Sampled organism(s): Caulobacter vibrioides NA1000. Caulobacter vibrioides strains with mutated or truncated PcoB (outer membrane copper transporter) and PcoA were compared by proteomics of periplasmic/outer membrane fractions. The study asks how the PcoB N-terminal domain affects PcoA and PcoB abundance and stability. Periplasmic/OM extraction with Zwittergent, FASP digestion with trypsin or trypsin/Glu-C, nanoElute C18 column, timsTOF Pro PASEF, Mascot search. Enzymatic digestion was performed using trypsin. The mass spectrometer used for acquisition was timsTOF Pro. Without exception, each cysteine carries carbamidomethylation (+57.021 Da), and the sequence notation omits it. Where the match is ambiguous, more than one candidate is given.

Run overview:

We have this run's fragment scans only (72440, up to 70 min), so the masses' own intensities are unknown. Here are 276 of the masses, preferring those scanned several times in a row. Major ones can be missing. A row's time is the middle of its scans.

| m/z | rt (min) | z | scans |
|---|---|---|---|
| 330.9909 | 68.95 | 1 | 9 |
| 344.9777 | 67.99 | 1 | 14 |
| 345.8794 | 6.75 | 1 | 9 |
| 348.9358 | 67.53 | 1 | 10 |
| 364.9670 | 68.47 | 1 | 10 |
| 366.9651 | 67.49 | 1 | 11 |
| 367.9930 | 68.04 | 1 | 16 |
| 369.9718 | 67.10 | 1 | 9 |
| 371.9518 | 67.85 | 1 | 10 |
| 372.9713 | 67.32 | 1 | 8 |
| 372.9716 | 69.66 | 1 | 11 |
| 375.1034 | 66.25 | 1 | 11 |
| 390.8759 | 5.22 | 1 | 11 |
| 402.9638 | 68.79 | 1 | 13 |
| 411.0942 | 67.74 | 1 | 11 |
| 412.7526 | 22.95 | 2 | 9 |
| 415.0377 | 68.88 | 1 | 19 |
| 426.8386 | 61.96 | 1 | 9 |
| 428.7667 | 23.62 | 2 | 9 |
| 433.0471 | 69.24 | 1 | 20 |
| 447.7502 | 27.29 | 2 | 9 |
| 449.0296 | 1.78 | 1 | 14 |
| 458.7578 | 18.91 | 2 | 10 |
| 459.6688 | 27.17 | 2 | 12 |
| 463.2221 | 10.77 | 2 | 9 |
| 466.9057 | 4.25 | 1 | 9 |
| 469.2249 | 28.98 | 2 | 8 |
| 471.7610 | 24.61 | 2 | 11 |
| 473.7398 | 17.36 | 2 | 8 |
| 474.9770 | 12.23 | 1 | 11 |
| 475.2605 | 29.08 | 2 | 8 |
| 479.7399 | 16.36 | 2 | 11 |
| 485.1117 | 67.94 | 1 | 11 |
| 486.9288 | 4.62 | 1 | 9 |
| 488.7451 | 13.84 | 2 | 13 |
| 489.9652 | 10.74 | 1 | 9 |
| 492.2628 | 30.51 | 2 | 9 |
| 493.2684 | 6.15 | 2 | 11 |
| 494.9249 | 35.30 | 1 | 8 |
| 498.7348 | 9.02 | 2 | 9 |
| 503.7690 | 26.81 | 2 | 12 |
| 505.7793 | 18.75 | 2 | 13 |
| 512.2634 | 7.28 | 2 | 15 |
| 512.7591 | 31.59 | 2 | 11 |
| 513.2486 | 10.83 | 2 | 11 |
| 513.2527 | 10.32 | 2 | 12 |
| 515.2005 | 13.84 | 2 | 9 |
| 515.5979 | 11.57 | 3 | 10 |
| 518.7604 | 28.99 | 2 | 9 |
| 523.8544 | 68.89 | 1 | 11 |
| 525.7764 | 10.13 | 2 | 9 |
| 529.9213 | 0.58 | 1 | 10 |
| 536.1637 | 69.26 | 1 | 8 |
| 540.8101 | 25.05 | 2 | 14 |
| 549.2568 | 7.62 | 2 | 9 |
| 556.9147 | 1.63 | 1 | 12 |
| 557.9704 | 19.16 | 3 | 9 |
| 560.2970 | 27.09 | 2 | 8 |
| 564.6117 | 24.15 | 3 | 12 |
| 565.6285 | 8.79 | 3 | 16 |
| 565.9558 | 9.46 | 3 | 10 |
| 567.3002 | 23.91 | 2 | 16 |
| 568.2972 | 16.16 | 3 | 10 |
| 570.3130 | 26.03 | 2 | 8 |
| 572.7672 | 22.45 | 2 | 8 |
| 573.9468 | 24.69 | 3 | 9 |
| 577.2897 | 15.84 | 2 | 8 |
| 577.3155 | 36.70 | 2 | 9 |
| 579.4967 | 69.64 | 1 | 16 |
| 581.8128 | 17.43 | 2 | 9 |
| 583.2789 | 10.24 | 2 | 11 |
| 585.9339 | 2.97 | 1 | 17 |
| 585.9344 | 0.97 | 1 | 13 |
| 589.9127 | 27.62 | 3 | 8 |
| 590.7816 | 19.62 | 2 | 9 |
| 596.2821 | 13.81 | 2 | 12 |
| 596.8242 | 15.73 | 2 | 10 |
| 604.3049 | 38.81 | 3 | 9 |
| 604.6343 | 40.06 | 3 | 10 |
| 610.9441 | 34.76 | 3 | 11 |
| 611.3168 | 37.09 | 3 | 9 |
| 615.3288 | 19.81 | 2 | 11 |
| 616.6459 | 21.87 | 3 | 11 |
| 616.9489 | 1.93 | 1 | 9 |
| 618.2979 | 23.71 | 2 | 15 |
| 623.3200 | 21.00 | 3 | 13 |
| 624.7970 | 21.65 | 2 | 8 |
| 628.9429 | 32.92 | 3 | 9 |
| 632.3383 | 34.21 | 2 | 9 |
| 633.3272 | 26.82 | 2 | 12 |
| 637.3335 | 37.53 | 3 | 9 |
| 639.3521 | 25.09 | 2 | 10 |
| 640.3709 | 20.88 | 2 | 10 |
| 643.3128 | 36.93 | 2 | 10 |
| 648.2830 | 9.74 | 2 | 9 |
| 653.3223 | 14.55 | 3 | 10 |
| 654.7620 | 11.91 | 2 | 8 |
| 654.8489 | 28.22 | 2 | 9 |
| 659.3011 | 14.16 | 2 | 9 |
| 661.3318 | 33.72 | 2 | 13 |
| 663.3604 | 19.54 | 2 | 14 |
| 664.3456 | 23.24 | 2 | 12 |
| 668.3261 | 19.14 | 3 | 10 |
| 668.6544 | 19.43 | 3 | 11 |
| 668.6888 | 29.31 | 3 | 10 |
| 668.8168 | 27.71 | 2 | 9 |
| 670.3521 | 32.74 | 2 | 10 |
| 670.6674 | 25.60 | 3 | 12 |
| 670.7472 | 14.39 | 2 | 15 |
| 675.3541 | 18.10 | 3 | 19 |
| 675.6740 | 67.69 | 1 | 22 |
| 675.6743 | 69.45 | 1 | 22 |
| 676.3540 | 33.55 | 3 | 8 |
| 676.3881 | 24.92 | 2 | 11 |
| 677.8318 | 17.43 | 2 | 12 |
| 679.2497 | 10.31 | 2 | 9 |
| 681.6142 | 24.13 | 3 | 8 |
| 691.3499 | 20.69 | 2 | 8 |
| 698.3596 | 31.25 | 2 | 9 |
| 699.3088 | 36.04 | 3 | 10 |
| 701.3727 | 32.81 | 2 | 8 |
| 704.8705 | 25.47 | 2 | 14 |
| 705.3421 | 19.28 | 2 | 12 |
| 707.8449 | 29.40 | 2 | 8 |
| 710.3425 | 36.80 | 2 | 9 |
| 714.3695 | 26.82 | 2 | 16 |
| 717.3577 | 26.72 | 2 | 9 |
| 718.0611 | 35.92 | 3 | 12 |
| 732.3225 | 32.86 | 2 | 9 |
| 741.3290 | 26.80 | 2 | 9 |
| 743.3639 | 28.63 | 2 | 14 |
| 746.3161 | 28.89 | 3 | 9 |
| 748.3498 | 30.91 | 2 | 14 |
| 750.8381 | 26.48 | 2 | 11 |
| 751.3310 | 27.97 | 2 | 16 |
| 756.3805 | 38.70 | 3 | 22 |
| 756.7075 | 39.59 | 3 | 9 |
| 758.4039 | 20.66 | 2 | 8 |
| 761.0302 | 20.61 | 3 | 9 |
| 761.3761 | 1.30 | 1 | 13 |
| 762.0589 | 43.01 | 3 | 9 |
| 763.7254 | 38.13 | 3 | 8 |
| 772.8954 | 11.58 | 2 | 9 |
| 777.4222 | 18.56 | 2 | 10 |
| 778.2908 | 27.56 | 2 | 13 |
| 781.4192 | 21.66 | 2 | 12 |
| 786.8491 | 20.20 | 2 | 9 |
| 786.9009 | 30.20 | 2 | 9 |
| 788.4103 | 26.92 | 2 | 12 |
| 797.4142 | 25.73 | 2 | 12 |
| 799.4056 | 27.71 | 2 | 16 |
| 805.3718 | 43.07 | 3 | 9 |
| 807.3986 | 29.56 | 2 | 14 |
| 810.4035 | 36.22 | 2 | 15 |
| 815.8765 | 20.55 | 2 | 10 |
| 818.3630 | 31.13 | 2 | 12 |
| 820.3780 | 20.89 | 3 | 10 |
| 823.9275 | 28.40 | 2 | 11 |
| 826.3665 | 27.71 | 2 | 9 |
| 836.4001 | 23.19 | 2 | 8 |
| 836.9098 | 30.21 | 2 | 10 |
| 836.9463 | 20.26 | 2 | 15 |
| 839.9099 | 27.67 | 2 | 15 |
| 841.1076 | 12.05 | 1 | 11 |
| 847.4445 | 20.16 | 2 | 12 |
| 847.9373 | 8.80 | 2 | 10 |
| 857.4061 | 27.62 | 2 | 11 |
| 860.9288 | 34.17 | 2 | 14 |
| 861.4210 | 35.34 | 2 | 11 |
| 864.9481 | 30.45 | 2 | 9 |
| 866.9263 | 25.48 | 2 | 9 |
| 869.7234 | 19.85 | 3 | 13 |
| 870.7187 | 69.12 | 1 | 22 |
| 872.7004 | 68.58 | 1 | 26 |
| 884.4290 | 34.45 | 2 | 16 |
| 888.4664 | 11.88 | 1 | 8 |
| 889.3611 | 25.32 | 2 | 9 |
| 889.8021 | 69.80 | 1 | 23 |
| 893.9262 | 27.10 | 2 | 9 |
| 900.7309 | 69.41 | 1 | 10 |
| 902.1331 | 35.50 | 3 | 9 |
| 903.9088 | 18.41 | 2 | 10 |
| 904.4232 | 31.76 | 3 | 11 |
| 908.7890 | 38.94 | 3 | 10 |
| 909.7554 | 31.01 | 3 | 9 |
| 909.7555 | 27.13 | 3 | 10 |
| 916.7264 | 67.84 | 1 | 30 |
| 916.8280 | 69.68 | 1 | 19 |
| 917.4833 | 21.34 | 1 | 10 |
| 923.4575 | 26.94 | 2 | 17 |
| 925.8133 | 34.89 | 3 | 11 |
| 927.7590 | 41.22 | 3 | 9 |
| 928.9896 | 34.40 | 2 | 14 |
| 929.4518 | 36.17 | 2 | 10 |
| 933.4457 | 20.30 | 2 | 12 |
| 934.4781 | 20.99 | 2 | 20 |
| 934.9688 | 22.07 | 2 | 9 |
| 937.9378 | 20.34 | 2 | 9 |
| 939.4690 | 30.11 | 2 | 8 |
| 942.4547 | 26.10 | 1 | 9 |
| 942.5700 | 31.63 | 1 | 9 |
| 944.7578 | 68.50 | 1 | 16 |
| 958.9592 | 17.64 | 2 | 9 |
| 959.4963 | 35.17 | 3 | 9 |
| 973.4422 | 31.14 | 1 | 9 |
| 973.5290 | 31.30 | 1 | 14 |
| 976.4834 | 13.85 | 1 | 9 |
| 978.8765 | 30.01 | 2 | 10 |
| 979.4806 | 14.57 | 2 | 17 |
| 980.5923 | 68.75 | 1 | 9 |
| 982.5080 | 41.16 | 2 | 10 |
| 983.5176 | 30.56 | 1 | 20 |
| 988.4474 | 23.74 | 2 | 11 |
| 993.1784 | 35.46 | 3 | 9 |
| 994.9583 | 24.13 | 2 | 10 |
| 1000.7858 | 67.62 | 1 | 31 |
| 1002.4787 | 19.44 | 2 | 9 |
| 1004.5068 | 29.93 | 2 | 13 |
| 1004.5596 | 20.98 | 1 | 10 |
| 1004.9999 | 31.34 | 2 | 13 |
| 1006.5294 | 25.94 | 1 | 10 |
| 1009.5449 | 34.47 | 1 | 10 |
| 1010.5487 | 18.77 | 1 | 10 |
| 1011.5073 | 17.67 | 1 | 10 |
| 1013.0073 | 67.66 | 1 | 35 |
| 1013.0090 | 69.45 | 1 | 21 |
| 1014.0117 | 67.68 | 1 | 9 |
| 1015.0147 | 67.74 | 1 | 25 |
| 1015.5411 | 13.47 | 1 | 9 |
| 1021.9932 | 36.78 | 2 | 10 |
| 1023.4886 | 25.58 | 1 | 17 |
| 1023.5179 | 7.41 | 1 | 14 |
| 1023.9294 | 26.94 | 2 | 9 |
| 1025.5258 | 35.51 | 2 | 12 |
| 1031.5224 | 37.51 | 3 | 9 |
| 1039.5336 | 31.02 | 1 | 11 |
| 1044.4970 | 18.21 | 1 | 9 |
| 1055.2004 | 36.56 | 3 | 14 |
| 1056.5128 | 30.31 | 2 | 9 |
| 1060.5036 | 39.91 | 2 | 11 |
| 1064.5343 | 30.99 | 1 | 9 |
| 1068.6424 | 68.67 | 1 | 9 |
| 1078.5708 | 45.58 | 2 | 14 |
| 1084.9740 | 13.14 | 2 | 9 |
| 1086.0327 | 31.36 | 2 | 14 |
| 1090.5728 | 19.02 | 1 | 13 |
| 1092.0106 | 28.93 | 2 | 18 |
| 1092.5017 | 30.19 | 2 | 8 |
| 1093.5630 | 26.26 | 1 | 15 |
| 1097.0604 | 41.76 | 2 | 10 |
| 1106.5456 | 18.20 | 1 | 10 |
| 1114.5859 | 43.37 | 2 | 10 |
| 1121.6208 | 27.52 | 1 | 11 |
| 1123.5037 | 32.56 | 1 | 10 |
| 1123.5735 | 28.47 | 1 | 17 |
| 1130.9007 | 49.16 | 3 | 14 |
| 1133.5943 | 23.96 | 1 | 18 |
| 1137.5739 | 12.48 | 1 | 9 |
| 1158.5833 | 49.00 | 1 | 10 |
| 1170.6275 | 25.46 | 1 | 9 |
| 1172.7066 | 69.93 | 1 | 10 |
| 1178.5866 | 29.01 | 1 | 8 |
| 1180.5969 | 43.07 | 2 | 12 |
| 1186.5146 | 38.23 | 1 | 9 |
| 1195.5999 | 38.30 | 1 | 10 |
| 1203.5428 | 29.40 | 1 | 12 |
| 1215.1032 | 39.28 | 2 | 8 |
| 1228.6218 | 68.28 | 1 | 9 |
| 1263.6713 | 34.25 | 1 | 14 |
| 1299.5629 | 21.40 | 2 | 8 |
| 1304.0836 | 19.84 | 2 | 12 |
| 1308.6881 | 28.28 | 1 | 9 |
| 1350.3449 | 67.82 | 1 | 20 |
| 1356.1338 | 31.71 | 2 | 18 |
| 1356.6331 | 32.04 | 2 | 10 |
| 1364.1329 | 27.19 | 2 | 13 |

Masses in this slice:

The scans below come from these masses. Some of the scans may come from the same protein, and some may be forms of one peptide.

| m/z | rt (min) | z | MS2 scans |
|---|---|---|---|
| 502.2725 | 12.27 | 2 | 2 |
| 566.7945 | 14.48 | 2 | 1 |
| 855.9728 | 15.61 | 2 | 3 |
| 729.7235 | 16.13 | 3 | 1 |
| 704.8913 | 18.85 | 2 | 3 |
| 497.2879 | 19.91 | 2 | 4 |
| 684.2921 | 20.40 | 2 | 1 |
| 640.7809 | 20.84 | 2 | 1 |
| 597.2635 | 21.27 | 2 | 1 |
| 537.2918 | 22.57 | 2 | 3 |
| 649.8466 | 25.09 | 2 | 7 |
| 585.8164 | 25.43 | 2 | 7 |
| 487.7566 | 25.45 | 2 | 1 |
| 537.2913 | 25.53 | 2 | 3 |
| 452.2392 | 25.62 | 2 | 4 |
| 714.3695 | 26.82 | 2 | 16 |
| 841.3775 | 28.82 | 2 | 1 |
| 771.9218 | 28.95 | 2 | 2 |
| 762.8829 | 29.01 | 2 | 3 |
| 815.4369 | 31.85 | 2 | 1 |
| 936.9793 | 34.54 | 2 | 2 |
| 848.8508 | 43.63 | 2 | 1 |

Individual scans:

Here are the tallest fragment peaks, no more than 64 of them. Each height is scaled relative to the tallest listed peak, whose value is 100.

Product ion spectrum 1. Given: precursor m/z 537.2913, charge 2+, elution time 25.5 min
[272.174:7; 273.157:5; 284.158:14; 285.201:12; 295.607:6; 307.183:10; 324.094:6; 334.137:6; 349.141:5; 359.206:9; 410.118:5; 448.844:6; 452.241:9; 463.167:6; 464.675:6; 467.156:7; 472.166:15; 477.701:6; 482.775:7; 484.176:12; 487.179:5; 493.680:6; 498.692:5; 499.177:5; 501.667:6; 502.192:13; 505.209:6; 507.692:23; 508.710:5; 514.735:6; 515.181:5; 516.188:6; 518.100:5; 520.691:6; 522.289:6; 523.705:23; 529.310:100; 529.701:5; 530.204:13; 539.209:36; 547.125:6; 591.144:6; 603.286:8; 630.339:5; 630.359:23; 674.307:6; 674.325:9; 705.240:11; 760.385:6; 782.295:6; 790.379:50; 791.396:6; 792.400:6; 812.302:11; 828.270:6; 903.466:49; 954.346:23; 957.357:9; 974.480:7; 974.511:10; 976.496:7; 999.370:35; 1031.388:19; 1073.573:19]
Matches:
- VALCTPGVTR - 99%
Protein: Outer membrane protein (CCNA_03609, A0A0H3CCM9)
Labelled peaks:
* 529.310 = y5+
* 630.359 = y6+
* 903.466 = y8+
* 452.241 = y8++
* 974.511 = y9+
* 1073.573 = parent+

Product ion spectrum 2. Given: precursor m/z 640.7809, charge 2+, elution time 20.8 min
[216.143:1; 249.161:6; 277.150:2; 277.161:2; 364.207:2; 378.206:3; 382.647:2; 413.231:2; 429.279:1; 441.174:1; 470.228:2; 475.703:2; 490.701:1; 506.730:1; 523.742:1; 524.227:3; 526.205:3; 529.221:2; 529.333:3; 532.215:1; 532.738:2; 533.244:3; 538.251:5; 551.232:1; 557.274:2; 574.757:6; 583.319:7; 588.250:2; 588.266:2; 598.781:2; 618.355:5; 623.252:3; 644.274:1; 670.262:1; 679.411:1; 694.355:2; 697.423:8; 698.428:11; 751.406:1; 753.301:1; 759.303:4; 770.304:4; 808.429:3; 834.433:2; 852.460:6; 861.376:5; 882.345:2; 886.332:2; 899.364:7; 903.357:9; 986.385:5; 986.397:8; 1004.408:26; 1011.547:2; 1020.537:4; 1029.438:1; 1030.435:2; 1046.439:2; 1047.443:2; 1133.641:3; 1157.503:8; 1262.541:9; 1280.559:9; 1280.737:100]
Matches:
- YLTGSDHSWQS - 99%
Protein: Outer membrane protein (CCNA_03609, A0A0H3CCM9)
Labelled peaks:
* 644.274 = y5+
* 759.303 = y6+
* 903.357 = y8+
* 1004.408 = y9+
* 277.150 = b2+
* 378.206 = b3+
* 861.376 = b8+
* 1047.443 = b9+
* 524.227 = b9++
* 588.266 = b10++
* 886.332 = y8-NH3+
* 986.397 = y9-H2O+
* 1029.438 = b9-H2O+
* 1157.503 = b10-H2O+
* 249.161 = a2+
* 1280.559 = parent+
* 526.205 = internal DHSW
* 1030.435 = b9-H2O+ M+1

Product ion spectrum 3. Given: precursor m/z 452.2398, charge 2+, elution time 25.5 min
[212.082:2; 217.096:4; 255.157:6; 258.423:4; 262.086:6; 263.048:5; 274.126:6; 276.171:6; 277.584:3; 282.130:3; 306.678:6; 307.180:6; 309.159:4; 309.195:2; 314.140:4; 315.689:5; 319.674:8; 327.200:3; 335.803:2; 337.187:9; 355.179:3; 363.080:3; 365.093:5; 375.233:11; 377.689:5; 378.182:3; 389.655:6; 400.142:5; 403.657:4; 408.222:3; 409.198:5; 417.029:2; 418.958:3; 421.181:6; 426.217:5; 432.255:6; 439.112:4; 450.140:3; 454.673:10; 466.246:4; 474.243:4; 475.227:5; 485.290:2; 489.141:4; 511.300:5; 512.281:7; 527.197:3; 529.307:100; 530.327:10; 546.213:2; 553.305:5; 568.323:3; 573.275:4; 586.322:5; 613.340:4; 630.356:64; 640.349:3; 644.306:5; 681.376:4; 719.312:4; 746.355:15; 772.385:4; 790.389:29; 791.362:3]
Matches:
- LCTPGVTR - 99%
Protein: Outer membrane protein (CCNA_03609, A0A0H3CCM9)
Labelled peaks:
* 276.171 = y2+
* 375.233 = y3+
* 432.255 = y4+
* 529.307 = y5+
* 630.356 = y6+
* 790.389 = y7+
* 274.126 = b2+
* 511.300 = y5-H2O+
* 512.281 = y5-NH3+
* 613.340 = y6-NH3+
* 306.678 = y6-H2O++
* 772.385 = y7-H2O+
* 262.086 = internal CT

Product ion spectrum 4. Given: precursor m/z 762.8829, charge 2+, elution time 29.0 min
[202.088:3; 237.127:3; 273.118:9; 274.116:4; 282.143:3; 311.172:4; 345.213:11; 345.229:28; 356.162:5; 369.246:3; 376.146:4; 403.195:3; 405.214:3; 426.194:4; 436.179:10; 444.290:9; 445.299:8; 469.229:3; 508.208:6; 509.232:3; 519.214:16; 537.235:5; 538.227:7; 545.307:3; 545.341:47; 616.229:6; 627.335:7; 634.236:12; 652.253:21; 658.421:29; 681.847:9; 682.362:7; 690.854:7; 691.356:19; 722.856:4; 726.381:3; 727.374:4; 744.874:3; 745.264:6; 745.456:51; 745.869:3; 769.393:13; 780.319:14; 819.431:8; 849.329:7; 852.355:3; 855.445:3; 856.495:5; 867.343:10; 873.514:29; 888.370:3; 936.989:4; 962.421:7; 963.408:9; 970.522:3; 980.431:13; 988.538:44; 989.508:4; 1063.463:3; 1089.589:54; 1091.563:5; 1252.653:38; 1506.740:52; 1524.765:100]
Matches:
- SGQYTDQSLTVGLR - 99%
Protein: Outer membrane protein (CCNA_03609, A0A0H3CCM9)
Labelled peaks:
* 345.229 = y3+
* 444.290 = y4+
* 545.341 = y5+
* 658.421 = y6+
* 745.456 = y7+
* 873.514 = y8+
* 988.538 = y9+
* 1089.589 = y10+
* 545.307 = y10++
* 1252.653 = y11+
* 690.854 = y12++
* 273.118 = b3+
* 436.179 = b4+
* 537.235 = b5+
* 652.253 = b6+
* 780.319 = b7+
* 867.343 = b8+
* 980.431 = b9+
* 856.495 = y8-NH3+
* 970.522 = y9-H2O+
* 681.847 = y12-H2O++
* 519.214 = b5-H2O+
* 634.236 = b6-H2O+
* 849.329 = b8-H2O+
* 962.421 = b9-H2O+
* 963.408 = b9-NH3+
* 1063.463 = b10-H2O+
* 509.232 = a5+
* 1524.765 = parent+

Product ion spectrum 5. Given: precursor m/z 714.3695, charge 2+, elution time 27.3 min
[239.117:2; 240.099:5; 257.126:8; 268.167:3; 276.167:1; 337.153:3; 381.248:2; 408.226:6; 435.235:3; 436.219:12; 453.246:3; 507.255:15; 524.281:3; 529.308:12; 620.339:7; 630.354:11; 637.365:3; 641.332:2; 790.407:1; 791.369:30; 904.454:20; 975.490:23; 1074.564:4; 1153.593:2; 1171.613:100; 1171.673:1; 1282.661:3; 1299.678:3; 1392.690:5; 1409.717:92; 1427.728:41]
Matches: unassigned

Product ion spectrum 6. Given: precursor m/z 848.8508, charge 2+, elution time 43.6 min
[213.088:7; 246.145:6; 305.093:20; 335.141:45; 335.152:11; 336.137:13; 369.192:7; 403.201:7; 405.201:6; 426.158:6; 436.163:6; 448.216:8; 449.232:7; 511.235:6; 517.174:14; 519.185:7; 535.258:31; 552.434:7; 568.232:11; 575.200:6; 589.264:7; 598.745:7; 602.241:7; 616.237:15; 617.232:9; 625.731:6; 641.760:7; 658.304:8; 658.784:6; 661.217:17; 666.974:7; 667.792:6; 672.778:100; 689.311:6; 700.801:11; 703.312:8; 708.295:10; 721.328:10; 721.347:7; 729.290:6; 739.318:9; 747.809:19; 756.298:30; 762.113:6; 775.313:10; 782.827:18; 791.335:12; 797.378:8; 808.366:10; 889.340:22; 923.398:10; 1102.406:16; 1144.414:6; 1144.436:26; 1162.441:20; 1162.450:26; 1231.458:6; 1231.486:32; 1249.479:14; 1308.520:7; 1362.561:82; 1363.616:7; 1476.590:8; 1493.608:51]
Matches:
- CGSPDGSIDSWSLMAN - 99%
Protein: Outer membrane protein (CCNA_03609, A0A0H3CCM9)
Labelled peaks:
* 335.141 = y3+
* 448.216 = y4+
* 535.258 = y5+
* 721.328 = y6+
* 808.366 = y7+
* 923.398 = y8+
* 305.093 = b3+
* 517.174 = b5+
* 661.217 = b7+
* 889.340 = b9+
* 1162.450 = b11+
* 1249.479 = b12+
* 1362.561 = b13+
* 1493.608 = b14+
* 703.312 = y6-H2O+
* 791.335 = y7-NH3+
* 756.298 = b8-H2O+
* 1144.436 = b11-H2O+
* 1231.458 = b12-H2O+
* 213.088 = internal PD
* 403.201 = internal SLMA

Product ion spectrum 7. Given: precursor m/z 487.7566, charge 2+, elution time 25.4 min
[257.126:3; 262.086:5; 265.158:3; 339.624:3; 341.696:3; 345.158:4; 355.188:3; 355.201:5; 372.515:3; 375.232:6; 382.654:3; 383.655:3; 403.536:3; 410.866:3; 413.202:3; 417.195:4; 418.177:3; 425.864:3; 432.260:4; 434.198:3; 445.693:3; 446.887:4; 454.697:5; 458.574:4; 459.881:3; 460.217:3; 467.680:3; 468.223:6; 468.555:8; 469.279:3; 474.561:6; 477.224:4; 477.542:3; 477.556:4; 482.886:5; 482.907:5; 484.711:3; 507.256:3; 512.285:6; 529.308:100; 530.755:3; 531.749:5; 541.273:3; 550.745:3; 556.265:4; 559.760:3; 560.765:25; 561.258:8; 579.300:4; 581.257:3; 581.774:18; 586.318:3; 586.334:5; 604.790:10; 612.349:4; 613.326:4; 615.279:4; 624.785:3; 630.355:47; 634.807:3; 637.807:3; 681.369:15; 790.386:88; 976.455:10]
Against scan 3, this peptide measures about 71.03 Da heavier. Recurring here: that scan's y3+, y4+, y5+, y6+ and y7+. Shifted by that mass: that scan's b2+ to 345.158 (b3+ here).
Matches:
- ALCTPGVTR - 99%
Protein: Outer membrane protein (CCNA_03609, A0A0H3CCM9)
Labelled peaks:
* 375.232 = y3+
* 432.260 = y4+
* 529.308 = y5+
* 265.158 = y5++
* 630.355 = y6+
* 790.386 = y7+
* 345.158 = b3+
* 512.285 = y5-NH3+
* 612.349 = y6-H2O+
* 613.326 = y6-NH3+
* 262.086 = internal CT

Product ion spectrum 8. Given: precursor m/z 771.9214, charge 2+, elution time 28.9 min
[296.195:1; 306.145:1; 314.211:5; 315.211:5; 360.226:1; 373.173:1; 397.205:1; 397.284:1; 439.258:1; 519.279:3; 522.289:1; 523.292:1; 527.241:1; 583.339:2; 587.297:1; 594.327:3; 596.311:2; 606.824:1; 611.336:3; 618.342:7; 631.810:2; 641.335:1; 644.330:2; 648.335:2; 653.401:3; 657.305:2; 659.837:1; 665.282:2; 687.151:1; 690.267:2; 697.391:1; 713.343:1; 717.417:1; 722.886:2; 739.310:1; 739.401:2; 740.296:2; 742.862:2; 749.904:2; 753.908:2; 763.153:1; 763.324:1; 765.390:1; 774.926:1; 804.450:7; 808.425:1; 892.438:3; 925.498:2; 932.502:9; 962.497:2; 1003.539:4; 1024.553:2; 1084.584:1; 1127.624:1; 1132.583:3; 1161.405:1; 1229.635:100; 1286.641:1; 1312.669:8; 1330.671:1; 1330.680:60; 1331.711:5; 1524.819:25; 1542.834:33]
Matches:
- VLTPEAQSVVTEAAK - 99%
Protein: Outer membrane protein (CCNA_03609, A0A0H3CCM9)
Labelled peaks:
* 519.279 = y5+
* 618.342 = y6+
* 717.417 = y7+
* 804.450 = y8+
* 932.502 = y9+
* 1003.539 = y10+
* 1132.583 = y11+
* 1229.635 = y12+
* 1330.680 = y13+
* 314.211 = b3+
* 611.336 = b6+
* 739.401 = b7+
* 925.498 = b9+
* 1024.553 = b10+
* 1312.669 = y13-H2O+
* 296.195 = b3-H2O+
* 522.289 = b5-H2O+
* 808.425 = b8-H2O+
* 1542.834 = parent+
* 373.173 = internal TEAA

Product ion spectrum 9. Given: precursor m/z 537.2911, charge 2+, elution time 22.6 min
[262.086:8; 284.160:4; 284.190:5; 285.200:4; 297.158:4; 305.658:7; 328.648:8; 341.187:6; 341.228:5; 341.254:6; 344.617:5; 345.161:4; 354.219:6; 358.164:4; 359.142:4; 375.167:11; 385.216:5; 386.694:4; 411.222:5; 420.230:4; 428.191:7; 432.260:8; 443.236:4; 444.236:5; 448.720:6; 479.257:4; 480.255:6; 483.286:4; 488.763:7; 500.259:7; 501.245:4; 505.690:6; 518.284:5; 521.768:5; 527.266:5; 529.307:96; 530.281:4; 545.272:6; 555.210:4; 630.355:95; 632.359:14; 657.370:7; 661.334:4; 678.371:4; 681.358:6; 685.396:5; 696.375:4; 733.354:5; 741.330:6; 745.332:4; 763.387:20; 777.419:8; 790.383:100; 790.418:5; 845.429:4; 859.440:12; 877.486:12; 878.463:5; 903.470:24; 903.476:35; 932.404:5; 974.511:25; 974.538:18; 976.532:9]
Same precursor as scan 1, but 3 min earlier. The peaks in common include scan 1's y5+, y6+, y8+ and y9+.
Matches:
- VALCTPGVTR - 99%
Protein: Outer membrane protein (CCNA_03609, A0A0H3CCM9)
Labelled peaks:
* 432.260 = y4+
* 529.307 = y5+
* 630.355 = y6+
* 790.383 = y7+
* 903.470 = y8+
* 974.511 = y9+
* 444.236 = b4+
* 545.272 = b5+
* 386.694 = y7-H2O++
* 443.236 = y8-H2O++
* 527.266 = b5-H2O+
* 262.086 = internal CT
* 345.161 = internal ALC
* 375.167 = internal LCT

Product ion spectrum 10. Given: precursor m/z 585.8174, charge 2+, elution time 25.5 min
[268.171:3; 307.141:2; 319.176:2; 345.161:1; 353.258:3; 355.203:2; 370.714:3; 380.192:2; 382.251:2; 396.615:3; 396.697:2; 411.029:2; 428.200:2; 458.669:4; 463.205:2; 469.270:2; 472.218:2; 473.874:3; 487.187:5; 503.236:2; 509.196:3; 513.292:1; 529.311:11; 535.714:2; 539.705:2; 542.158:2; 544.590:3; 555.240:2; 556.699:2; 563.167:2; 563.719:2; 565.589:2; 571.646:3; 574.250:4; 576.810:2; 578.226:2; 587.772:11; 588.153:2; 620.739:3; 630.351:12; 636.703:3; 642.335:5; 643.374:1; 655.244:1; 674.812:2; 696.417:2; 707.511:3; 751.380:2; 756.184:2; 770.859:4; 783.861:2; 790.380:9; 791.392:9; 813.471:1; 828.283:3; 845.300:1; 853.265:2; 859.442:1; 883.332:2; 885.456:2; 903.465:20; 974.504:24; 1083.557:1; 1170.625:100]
Relative to scan 1, the neutral mass is about 97.05 Da heavier. Recurring here: scan 1's y5+, y6+, y8+ and y9+.
Matches:
- PVALCTPGVTR - 99%
Protein: Outer membrane protein (CCNA_03609, A0A0H3CCM9)
Labelled peaks:
* 529.311 = y5+
* 630.351 = y6+
* 790.380 = y7+
* 903.465 = y8+
* 974.504 = y9+
* 268.171 = b3+
* 642.335 = b6+
* 885.456 = y8-H2O+
* 576.810 = parent-H2O++
* 1170.625 = parent+
* 472.218 = internal LCTP

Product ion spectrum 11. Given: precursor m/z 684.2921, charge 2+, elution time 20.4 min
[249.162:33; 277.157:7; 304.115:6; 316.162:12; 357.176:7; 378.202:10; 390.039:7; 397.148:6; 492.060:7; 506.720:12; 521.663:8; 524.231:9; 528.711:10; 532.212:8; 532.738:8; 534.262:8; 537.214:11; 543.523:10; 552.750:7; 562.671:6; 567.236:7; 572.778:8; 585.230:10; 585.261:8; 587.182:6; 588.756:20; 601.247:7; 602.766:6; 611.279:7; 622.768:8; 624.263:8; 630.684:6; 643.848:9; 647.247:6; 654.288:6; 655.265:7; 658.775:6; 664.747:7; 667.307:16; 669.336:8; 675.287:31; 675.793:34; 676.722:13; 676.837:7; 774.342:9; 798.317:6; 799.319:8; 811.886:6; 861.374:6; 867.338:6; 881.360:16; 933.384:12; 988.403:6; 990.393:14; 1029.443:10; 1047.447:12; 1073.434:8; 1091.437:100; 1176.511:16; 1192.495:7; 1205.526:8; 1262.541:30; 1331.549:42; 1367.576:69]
Relative to scan 2, the neutral mass is about 87.02 Da heavier. The peaks in common include that scan's b2+, b3+, b8+, b9+ and b9++. Shifted by that mass: scan 2's y8+ to 990.393 (y9+ here), y9+ to 1091.437 (y10+ here).
Matches:
- YLTGSDHSWQSS - 99%
Protein: Outer membrane protein (CCNA_03609, A0A0H3CCM9)
Labelled peaks:
* 990.393 = y9+
* 1091.437 = y10+
* 602.766 = y11++
* 277.157 = b2+
* 378.202 = b3+
* 774.342 = b7+
* 861.374 = b8+
* 1047.447 = b9+
* 524.231 = b9++
* 1262.541 = b11+
* 304.115 = y3-NH3+
* 1073.434 = y10-H2O+
* 537.214 = y10-H2O++
* 1029.443 = b9-H2O+
* 622.768 = b11-H2O++
* 249.162 = a2+
* 675.287 = parent-H2O++
* 397.148 = internal GSDH
* 675.793 = parent-H2O++ M+1

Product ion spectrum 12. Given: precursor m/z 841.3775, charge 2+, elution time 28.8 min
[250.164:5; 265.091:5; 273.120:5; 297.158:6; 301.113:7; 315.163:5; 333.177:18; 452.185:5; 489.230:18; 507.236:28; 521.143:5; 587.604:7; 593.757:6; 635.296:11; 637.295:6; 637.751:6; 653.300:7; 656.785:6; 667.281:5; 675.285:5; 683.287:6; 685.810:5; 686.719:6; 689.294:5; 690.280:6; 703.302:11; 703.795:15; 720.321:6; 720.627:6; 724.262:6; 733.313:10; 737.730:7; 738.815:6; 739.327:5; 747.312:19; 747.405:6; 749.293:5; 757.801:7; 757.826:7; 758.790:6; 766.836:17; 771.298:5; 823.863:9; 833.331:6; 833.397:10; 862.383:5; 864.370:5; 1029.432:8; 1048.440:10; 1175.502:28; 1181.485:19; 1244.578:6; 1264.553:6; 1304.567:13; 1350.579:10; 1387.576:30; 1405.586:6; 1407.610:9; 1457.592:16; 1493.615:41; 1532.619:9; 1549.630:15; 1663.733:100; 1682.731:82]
Matches:
- YLTGSDHSWQSSGSGL - 99%
Protein: Outer membrane protein (CCNA_03609, A0A0H3CCM9)
Labelled peaks:
* 333.177 = y4+
* 507.236 = y6+
* 635.296 = y7+
* 1405.586 = y14+
* 703.302 = y14++
* 1175.502 = b10+
* 675.285 = b12++
* 703.795 = b13++
* 1493.615 = b14+
* 747.312 = b14++
* 315.163 = y4-H2O+
* 489.230 = y6-H2O+
* 1387.576 = y14-H2O+
* 1029.432 = b9-H2O+
* 1532.619 = b15-H2O+

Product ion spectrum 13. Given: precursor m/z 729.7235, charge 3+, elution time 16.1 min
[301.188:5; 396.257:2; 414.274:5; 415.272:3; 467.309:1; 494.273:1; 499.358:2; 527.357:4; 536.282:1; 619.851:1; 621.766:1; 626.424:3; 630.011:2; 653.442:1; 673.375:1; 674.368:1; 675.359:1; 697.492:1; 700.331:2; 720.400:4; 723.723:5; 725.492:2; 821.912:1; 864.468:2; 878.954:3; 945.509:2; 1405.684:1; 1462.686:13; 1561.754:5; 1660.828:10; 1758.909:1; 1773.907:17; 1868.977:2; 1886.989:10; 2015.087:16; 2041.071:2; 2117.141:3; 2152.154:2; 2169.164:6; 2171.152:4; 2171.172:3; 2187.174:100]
Matches:
- ATKIIVVGHTDTSGSPKYNAK - 90%
Protein: Outer membrane protein (CCNA_03609, A0A0H3CCM9)
Labelled peaks:
* 720.400 = y6+
* 864.468 = y8+
* 1405.684 = y13+
* 1462.686 = y14+
* 1561.754 = y15+
* 1660.828 = y16+
* 1773.907 = y17+
* 1886.989 = y18+
* 2015.087 = y19+
* 301.188 = b3+
* 414.274 = b4+
* 527.357 = b5+
* 626.424 = b6+
* 725.492 = b7+
* 2041.071 = b20+
* 821.912 = y16-H2O++
* 878.954 = y17-NH3++
* 1868.977 = y18-H2O+
* 396.257 = b4-H2O+
* 499.358 = a5+
* 723.723 = parent-H2O+++
* 2187.174 = parent+

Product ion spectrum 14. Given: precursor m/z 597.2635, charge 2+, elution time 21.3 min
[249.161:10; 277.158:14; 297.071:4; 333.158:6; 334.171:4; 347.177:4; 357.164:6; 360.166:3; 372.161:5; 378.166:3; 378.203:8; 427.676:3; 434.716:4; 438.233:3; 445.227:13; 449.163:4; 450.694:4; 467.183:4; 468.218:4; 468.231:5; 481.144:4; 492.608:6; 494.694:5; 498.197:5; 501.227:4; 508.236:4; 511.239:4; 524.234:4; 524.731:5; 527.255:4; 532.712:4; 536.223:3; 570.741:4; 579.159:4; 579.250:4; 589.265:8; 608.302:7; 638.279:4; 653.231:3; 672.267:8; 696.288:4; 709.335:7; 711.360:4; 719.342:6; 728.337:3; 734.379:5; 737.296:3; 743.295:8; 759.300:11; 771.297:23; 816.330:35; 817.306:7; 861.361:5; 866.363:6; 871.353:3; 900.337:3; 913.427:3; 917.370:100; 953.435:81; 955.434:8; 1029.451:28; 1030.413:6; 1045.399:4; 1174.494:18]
Compared with scan 2, this peptide measures about 87.03 Da lighter. The peaks in common include scan 2's b2+, b3+, b8+ and b9++. Shifted by that mass: scan 2's y6+ to 672.267 (y5+ here), y8+ to 816.330 (y7+ here), y9+ to 917.370 (y8+ here).
Matches:
- YLTGSDHSWQ - 99%
Protein: Outer membrane protein (CCNA_03609, A0A0H3CCM9)
Labelled peaks:
* 333.158 = y2+
* 672.267 = y5+
* 759.300 = y6+
* 816.330 = y7+
* 917.370 = y8+
* 277.158 = b2+
* 378.203 = b3+
* 861.361 = b8+
* 524.234 = b9++
* 900.337 = y8-NH3+
* 1029.451 = b9-H2O+
* 249.161 = a2+

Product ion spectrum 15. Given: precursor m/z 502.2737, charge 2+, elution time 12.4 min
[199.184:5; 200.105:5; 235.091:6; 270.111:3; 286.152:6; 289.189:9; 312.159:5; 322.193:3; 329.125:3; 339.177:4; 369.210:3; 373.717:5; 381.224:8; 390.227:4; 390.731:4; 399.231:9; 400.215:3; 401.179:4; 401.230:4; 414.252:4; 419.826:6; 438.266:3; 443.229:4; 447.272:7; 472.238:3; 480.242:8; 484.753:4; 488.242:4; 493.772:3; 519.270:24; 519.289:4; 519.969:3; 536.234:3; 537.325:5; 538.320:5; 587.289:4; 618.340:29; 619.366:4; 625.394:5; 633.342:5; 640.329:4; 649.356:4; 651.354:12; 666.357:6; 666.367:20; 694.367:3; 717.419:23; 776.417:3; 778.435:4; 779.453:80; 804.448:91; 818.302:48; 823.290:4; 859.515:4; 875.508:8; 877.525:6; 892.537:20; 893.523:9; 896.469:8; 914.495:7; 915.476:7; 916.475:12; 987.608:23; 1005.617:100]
Compared with scan 8, this peptide measures about 539.30 Da lighter. Recurring here: scan 8's y5+, y6+, y7+ and y8+. Moved by the same mass: that scan's b7+ to 200.105 (b2+ here).
Matches:
- AQSVVTEAAK - 99%
Protein: Outer membrane protein (CCNA_03609, A0A0H3CCM9)
Labelled peaks:
* 289.189 = y3+
* 519.270 = y5+
* 618.340 = y6+
* 717.419 = y7+
* 804.448 = y8+
* 200.105 = b2+
* 400.215 = y4-H2O+
* 914.495 = y9-H2O+
* 915.476 = y9-NH3+
* 270.111 = b3-NH3+

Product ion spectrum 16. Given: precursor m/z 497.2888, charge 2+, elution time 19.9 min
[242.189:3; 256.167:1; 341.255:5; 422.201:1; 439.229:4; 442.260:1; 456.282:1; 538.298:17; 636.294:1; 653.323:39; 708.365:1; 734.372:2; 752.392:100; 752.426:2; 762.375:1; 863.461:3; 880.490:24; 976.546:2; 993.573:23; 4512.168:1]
Matches:
- LKVDVTYR - 99%
Protein: Outer membrane protein (CCNA_03609, A0A0H3CCM9)
Labelled peaks:
* 439.229 = y3+
* 538.298 = y4+
* 653.323 = y5+
* 752.392 = y6+
* 880.490 = y7+
* 242.189 = b2+
* 341.255 = b3+
* 456.282 = b4+
* 422.201 = y3-NH3+
* 636.294 = y5-NH3+
* 863.461 = y7-NH3+
* 993.573 = parent+

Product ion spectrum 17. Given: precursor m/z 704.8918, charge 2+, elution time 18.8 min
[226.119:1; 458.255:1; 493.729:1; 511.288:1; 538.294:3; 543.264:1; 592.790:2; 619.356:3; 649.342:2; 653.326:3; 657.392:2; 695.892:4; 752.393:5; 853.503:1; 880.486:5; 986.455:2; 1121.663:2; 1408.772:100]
Against scan 16, this peptide measures about 415.21 Da heavier. The peaks in common include scan 16's y4+, y5+, y6+ and y7+. Moved by the same mass: scan 16's b2+ to 657.392 (b6+ here).
Matches:
- ATDKLKVDVTYR - 90%
Protein: Outer membrane protein (CCNA_03609, A0A0H3CCM9)
Labelled peaks:
* 538.294 = y4+
* 653.326 = y5+
* 752.393 = y6+
* 880.486 = y7+
* 1121.663 = y9+
* 657.392 = b6+
* 511.288 = b5-H2O+
* 695.892 = parent-H2O++
* 1408.772 = parent+

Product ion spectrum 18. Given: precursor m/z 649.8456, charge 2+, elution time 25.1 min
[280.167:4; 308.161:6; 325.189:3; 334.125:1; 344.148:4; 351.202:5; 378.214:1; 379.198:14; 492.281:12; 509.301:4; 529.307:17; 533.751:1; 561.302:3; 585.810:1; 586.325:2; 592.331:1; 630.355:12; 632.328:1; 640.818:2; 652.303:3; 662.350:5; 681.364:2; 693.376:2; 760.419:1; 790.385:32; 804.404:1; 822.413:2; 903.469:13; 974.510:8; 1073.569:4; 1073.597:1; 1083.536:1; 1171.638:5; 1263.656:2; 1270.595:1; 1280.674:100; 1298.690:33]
Compared with scan 10, this peptide measures about 128.06 Da heavier. Recurring here: scan 10's y5+, y6+, y7+, y8+ and y9+.
Matches:
- QPVALCTPGVTR - 99%
Protein: Outer membrane protein (CCNA_03609, A0A0H3CCM9)
Labelled peaks:
* 529.307 = y5+
* 630.355 = y6+
* 790.385 = y7+
* 903.469 = y8+
* 974.510 = y9+
* 1073.569 = y10+
* 585.810 = y11++
* 325.189 = b3+
* 509.301 = b5+
* 308.161 = b3-NH3+
* 378.214 = b4-H2O+
* 379.198 = b4-NH3+
* 492.281 = b5-NH3+
* 652.303 = b6-NH3+
* 1298.690 = parent+

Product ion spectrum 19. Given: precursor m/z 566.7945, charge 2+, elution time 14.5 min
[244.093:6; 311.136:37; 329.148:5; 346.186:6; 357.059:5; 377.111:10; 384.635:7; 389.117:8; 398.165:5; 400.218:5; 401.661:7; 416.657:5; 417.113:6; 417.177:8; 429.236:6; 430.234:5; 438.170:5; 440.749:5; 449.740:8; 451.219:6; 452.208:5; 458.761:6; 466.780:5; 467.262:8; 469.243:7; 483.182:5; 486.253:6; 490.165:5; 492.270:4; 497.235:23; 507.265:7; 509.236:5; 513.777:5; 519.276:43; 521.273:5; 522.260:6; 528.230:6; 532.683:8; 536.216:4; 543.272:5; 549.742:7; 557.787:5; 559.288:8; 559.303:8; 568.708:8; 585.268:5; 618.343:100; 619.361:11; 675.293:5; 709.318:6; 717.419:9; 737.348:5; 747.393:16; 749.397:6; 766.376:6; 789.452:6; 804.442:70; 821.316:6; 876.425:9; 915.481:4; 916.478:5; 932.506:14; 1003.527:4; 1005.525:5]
Relative to scan 15, the neutral mass is about 129.04 Da heavier. Shared peaks include scan 15's y5+, y6+, y7+ and y8+. Moved by the same mass: scan 15's b2+ to 329.148 (b3+ here).
Matches:
- EAQSVVTEAAK - 99%
Protein: Outer membrane protein (CCNA_03609, A0A0H3CCM9)
Labelled peaks:
* 519.276 = y5+
* 618.343 = y6+
* 717.419 = y7+
* 804.442 = y8+
* 932.506 = y9+
* 1003.527 = y10+
* 329.148 = b3+
* 400.218 = y4-H2O+
* 915.481 = y9-NH3+
* 311.136 = b3-H2O+
* 398.165 = b4-H2O+
* 497.235 = b5-H2O+
* 557.787 = parent-H2O++
* 429.236 = internal VVTE

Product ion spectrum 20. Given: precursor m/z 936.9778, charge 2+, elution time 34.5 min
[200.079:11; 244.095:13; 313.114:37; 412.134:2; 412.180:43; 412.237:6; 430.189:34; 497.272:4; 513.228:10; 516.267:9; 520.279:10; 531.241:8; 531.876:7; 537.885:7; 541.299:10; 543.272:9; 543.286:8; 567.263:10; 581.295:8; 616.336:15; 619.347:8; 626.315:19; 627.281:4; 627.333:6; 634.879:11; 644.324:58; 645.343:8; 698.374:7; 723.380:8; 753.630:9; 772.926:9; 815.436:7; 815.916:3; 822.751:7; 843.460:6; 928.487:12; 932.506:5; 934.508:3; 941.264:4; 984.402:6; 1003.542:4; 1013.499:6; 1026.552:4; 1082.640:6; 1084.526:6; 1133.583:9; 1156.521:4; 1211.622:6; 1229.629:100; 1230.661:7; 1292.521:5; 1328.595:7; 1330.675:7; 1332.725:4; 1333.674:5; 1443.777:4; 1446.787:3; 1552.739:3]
Relative to scan 8, the neutral mass is about 330.11 Da heavier. The peaks in common include scan 8's y9+, y10+, y12+ and y13+. Shifted by that mass: that scan's b3+ to 644.324 (b6+ here).
Matches:
- DQSVLTPEAQSVVTEAAK - 90%
Protein: Outer membrane protein (CCNA_03609, A0A0H3CCM9)
Labelled peaks:
* 932.506 = y9+
* 1003.542 = y10+
* 1229.629 = y12+
* 1330.675 = y13+
* 1443.777 = y14+
* 815.436 = y16++
* 244.095 = b2+
* 430.189 = b4+
* 543.272 = b5+
* 644.324 = b6+
* 1211.622 = y12-H2O+
* 313.114 = b3-H2O+
* 412.180 = b4-H2O+
* 626.315 = b6-H2O+
* 723.380 = b7-H2O+
* 513.228 = internal PEAQS

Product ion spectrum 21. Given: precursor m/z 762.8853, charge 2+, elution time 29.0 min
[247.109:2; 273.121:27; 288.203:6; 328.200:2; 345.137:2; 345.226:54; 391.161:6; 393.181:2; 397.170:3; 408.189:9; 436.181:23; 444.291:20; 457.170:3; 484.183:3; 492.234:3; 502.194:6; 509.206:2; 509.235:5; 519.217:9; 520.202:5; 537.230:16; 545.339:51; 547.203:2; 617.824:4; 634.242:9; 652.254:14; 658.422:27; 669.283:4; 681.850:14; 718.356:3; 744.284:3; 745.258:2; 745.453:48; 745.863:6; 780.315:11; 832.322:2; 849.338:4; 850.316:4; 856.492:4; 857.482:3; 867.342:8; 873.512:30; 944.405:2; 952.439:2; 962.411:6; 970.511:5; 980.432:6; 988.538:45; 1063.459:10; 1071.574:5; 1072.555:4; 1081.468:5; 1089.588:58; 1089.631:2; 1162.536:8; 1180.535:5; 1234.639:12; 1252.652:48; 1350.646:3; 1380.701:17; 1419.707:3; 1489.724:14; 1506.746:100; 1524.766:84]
The same precursor as scan 4 and at about the same time. Shared peaks include scan 4's y4+, y5+, y6+, y7+, y8+, y9+, y10+ and y11+.
Matches:
- SGQYTDQSLTVGLR - 99%
Protein: Outer membrane protein (CCNA_03609, A0A0H3CCM9)
Labelled peaks:
* 288.203 = y2+
* 345.226 = y3+
* 444.291 = y4+
* 545.339 = y5+
* 658.422 = y6+
* 745.453 = y7+
* 873.512 = y8+
* 988.538 = y9+
* 1089.588 = y10+
* 1252.652 = y11+
* 1380.701 = y12+
* 273.121 = b3+
* 436.181 = b4+
* 537.230 = b5+
* 652.254 = b6+
* 780.315 = b7+
* 867.342 = b8+
* 980.432 = b9+
* 1081.468 = b10+
* 1180.535 = b11+
* 1350.646 = b13+
* 328.200 = y3-NH3+
* 856.492 = y8-NH3+
* 1071.574 = y10-H2O+
* 1072.555 = y10-NH3+
* 1234.639 = y11-H2O+
* 617.824 = y11-H2O++
* 681.850 = y12-H2O++
* 1419.707 = y13-H2O+
* 519.217 = b5-H2O+
* 520.202 = b5-NH3+
* 634.242 = b6-H2O+
* 849.338 = b8-H2O+
* 850.316 = b8-NH3+
* 962.411 = b9-H2O+
* 1063.459 = b10-H2O+
* 1162.536 = b11-H2O+
* 408.189 = a4+
* 509.235 = a5+
* 952.439 = a9+
* 1524.766 = parent+
* 345.137 = internal TDQ

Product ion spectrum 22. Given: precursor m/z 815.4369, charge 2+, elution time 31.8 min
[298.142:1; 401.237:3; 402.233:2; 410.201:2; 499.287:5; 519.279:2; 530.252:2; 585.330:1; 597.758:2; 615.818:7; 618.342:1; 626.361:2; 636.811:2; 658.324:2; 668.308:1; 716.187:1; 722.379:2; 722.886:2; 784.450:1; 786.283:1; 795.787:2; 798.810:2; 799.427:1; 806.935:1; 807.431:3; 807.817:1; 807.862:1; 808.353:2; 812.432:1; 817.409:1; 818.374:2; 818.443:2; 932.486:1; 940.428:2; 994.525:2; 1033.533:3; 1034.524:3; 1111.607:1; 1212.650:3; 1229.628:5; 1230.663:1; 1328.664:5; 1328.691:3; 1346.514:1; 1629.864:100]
Compared with scan 8, this peptide measures about 87.03 Da heavier. Shared peaks include scan 8's y5+, y6+, y9+ and y12+. Moved by the same mass: that scan's b3+ to 401.237 (b4+ here), b10+ to 1111.607 (b11+ here).
Matches:
- SVLTPEAQSVVTEAAK - 85%
Protein: Outer membrane protein (CCNA_03609, A0A0H3CCM9)
Labelled peaks:
* 519.279 = y5+
* 618.342 = y6+
* 932.486 = y9+
* 1229.628 = y12+
* 722.379 = y14++
* 401.237 = b4+
* 1111.607 = b11+
* 1212.650 = b12+
* 994.525 = b10-H2O+
* 806.935 = parent-NH3++
* 1629.864 = parent+
* 722.886 = y14++ M+1

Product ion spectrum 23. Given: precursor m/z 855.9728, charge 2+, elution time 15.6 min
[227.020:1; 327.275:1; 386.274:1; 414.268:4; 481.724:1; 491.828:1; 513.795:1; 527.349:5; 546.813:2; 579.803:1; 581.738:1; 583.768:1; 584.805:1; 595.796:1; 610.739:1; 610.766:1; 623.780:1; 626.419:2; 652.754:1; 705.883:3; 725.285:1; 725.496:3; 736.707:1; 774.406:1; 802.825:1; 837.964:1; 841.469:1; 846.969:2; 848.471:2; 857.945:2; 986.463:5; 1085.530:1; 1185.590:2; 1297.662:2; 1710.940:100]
Compared with scan 13, this peptide measures about 476.22 Da lighter. Shared peaks include that scan's b4+, b5+, b6+ and b7+. Shifted by that mass: that scan's y14+ to 986.463 (y10+ here), y15+ to 1085.530 (y11+ here), y17+ to 1297.662 (y13+ here).
Matches:
- ATKIIVVGHTDTSGSPK - 90%
Protein: Outer membrane protein (CCNA_03609, A0A0H3CCM9)
Labelled peaks:
* 986.463 = y10+
* 1085.530 = y11+
* 1297.662 = y13+
* 705.883 = y14++
* 414.268 = b4+
* 527.349 = b5+
* 626.419 = b6+
* 725.496 = b7+
* 774.406 = b16-NH3++
* 386.274 = a4+
* 846.969 = parent-H2O++
* 1710.940 = parent+

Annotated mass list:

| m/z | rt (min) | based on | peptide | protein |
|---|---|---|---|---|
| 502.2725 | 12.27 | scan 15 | AQSVVTEAAK | Outer membrane protein (A0A0H3CCM9) |
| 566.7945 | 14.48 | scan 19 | EAQSVVTEAAK | Outer membrane protein (A0A0H3CCM9) |
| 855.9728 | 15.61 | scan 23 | ATKIIVVGHTDTSGSPK | Outer membrane protein (A0A0H3CCM9) |
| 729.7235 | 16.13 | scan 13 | ATKIIVVGHTDTSGSPKYNAK | Outer membrane protein (A0A0H3CCM9) |
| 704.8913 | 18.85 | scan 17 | ATDKLKVDVTYR | Outer membrane protein (A0A0H3CCM9) |
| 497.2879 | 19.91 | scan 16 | LKVDVTYR | Outer membrane protein (A0A0H3CCM9) |
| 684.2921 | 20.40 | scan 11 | YLTGSDHSWQSS | Outer membrane protein (A0A0H3CCM9) |
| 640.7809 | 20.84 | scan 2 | YLTGSDHSWQS | Outer membrane protein (A0A0H3CCM9) |
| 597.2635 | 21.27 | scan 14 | YLTGSDHSWQ | Outer membrane protein (A0A0H3CCM9) |
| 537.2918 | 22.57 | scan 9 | VALCTPGVTR | Outer membrane protein (A0A0H3CCM9) |
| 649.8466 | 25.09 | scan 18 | QPVALCTPGVTR | Outer membrane protein (A0A0H3CCM9) |
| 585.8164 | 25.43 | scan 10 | PVALCTPGVTR | Outer membrane protein (A0A0H3CCM9) |
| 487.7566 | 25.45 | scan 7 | ALCTPGVTR | Outer membrane protein (A0A0H3CCM9) |
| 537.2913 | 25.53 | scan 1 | VALCTPGVTR | Outer membrane protein (A0A0H3CCM9) |
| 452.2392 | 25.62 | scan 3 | LCTPGVTR | Outer membrane protein (A0A0H3CCM9) |
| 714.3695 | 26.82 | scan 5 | unknown | - |
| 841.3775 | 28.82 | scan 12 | YLTGSDHSWQSSGSGL | Outer membrane protein (A0A0H3CCM9) |
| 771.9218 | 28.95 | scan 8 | VLTPEAQSVVTEAAK | Outer membrane protein (A0A0H3CCM9) |
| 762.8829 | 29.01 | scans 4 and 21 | SGQYTDQSLTVGLR | Outer membrane protein (A0A0H3CCM9) |
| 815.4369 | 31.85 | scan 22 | SVLTPEAQSVVTEAAK | Outer membrane protein (A0A0H3CCM9) |
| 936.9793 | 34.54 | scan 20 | DQSVLTPEAQSVVTEAAK | Outer membrane protein (A0A0H3CCM9) |
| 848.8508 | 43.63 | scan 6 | CGSPDGSIDSWSLMAN | Outer membrane protein (A0A0H3CCM9) |

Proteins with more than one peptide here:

- Scans 1, 2, 3, 4, 6, 7, 8, 9, 10, 11, 12, 13, 14, 15, 16, 17, 18, 19, 20, 21, 22 and 23: 20 peptides of Outer membrane protein (CCNA_03609, A0A0H3CCM9). These scans cover residues 103-114, 121-136, 205-232, 239-252, 302-319 and 326-346 of its 401 residues.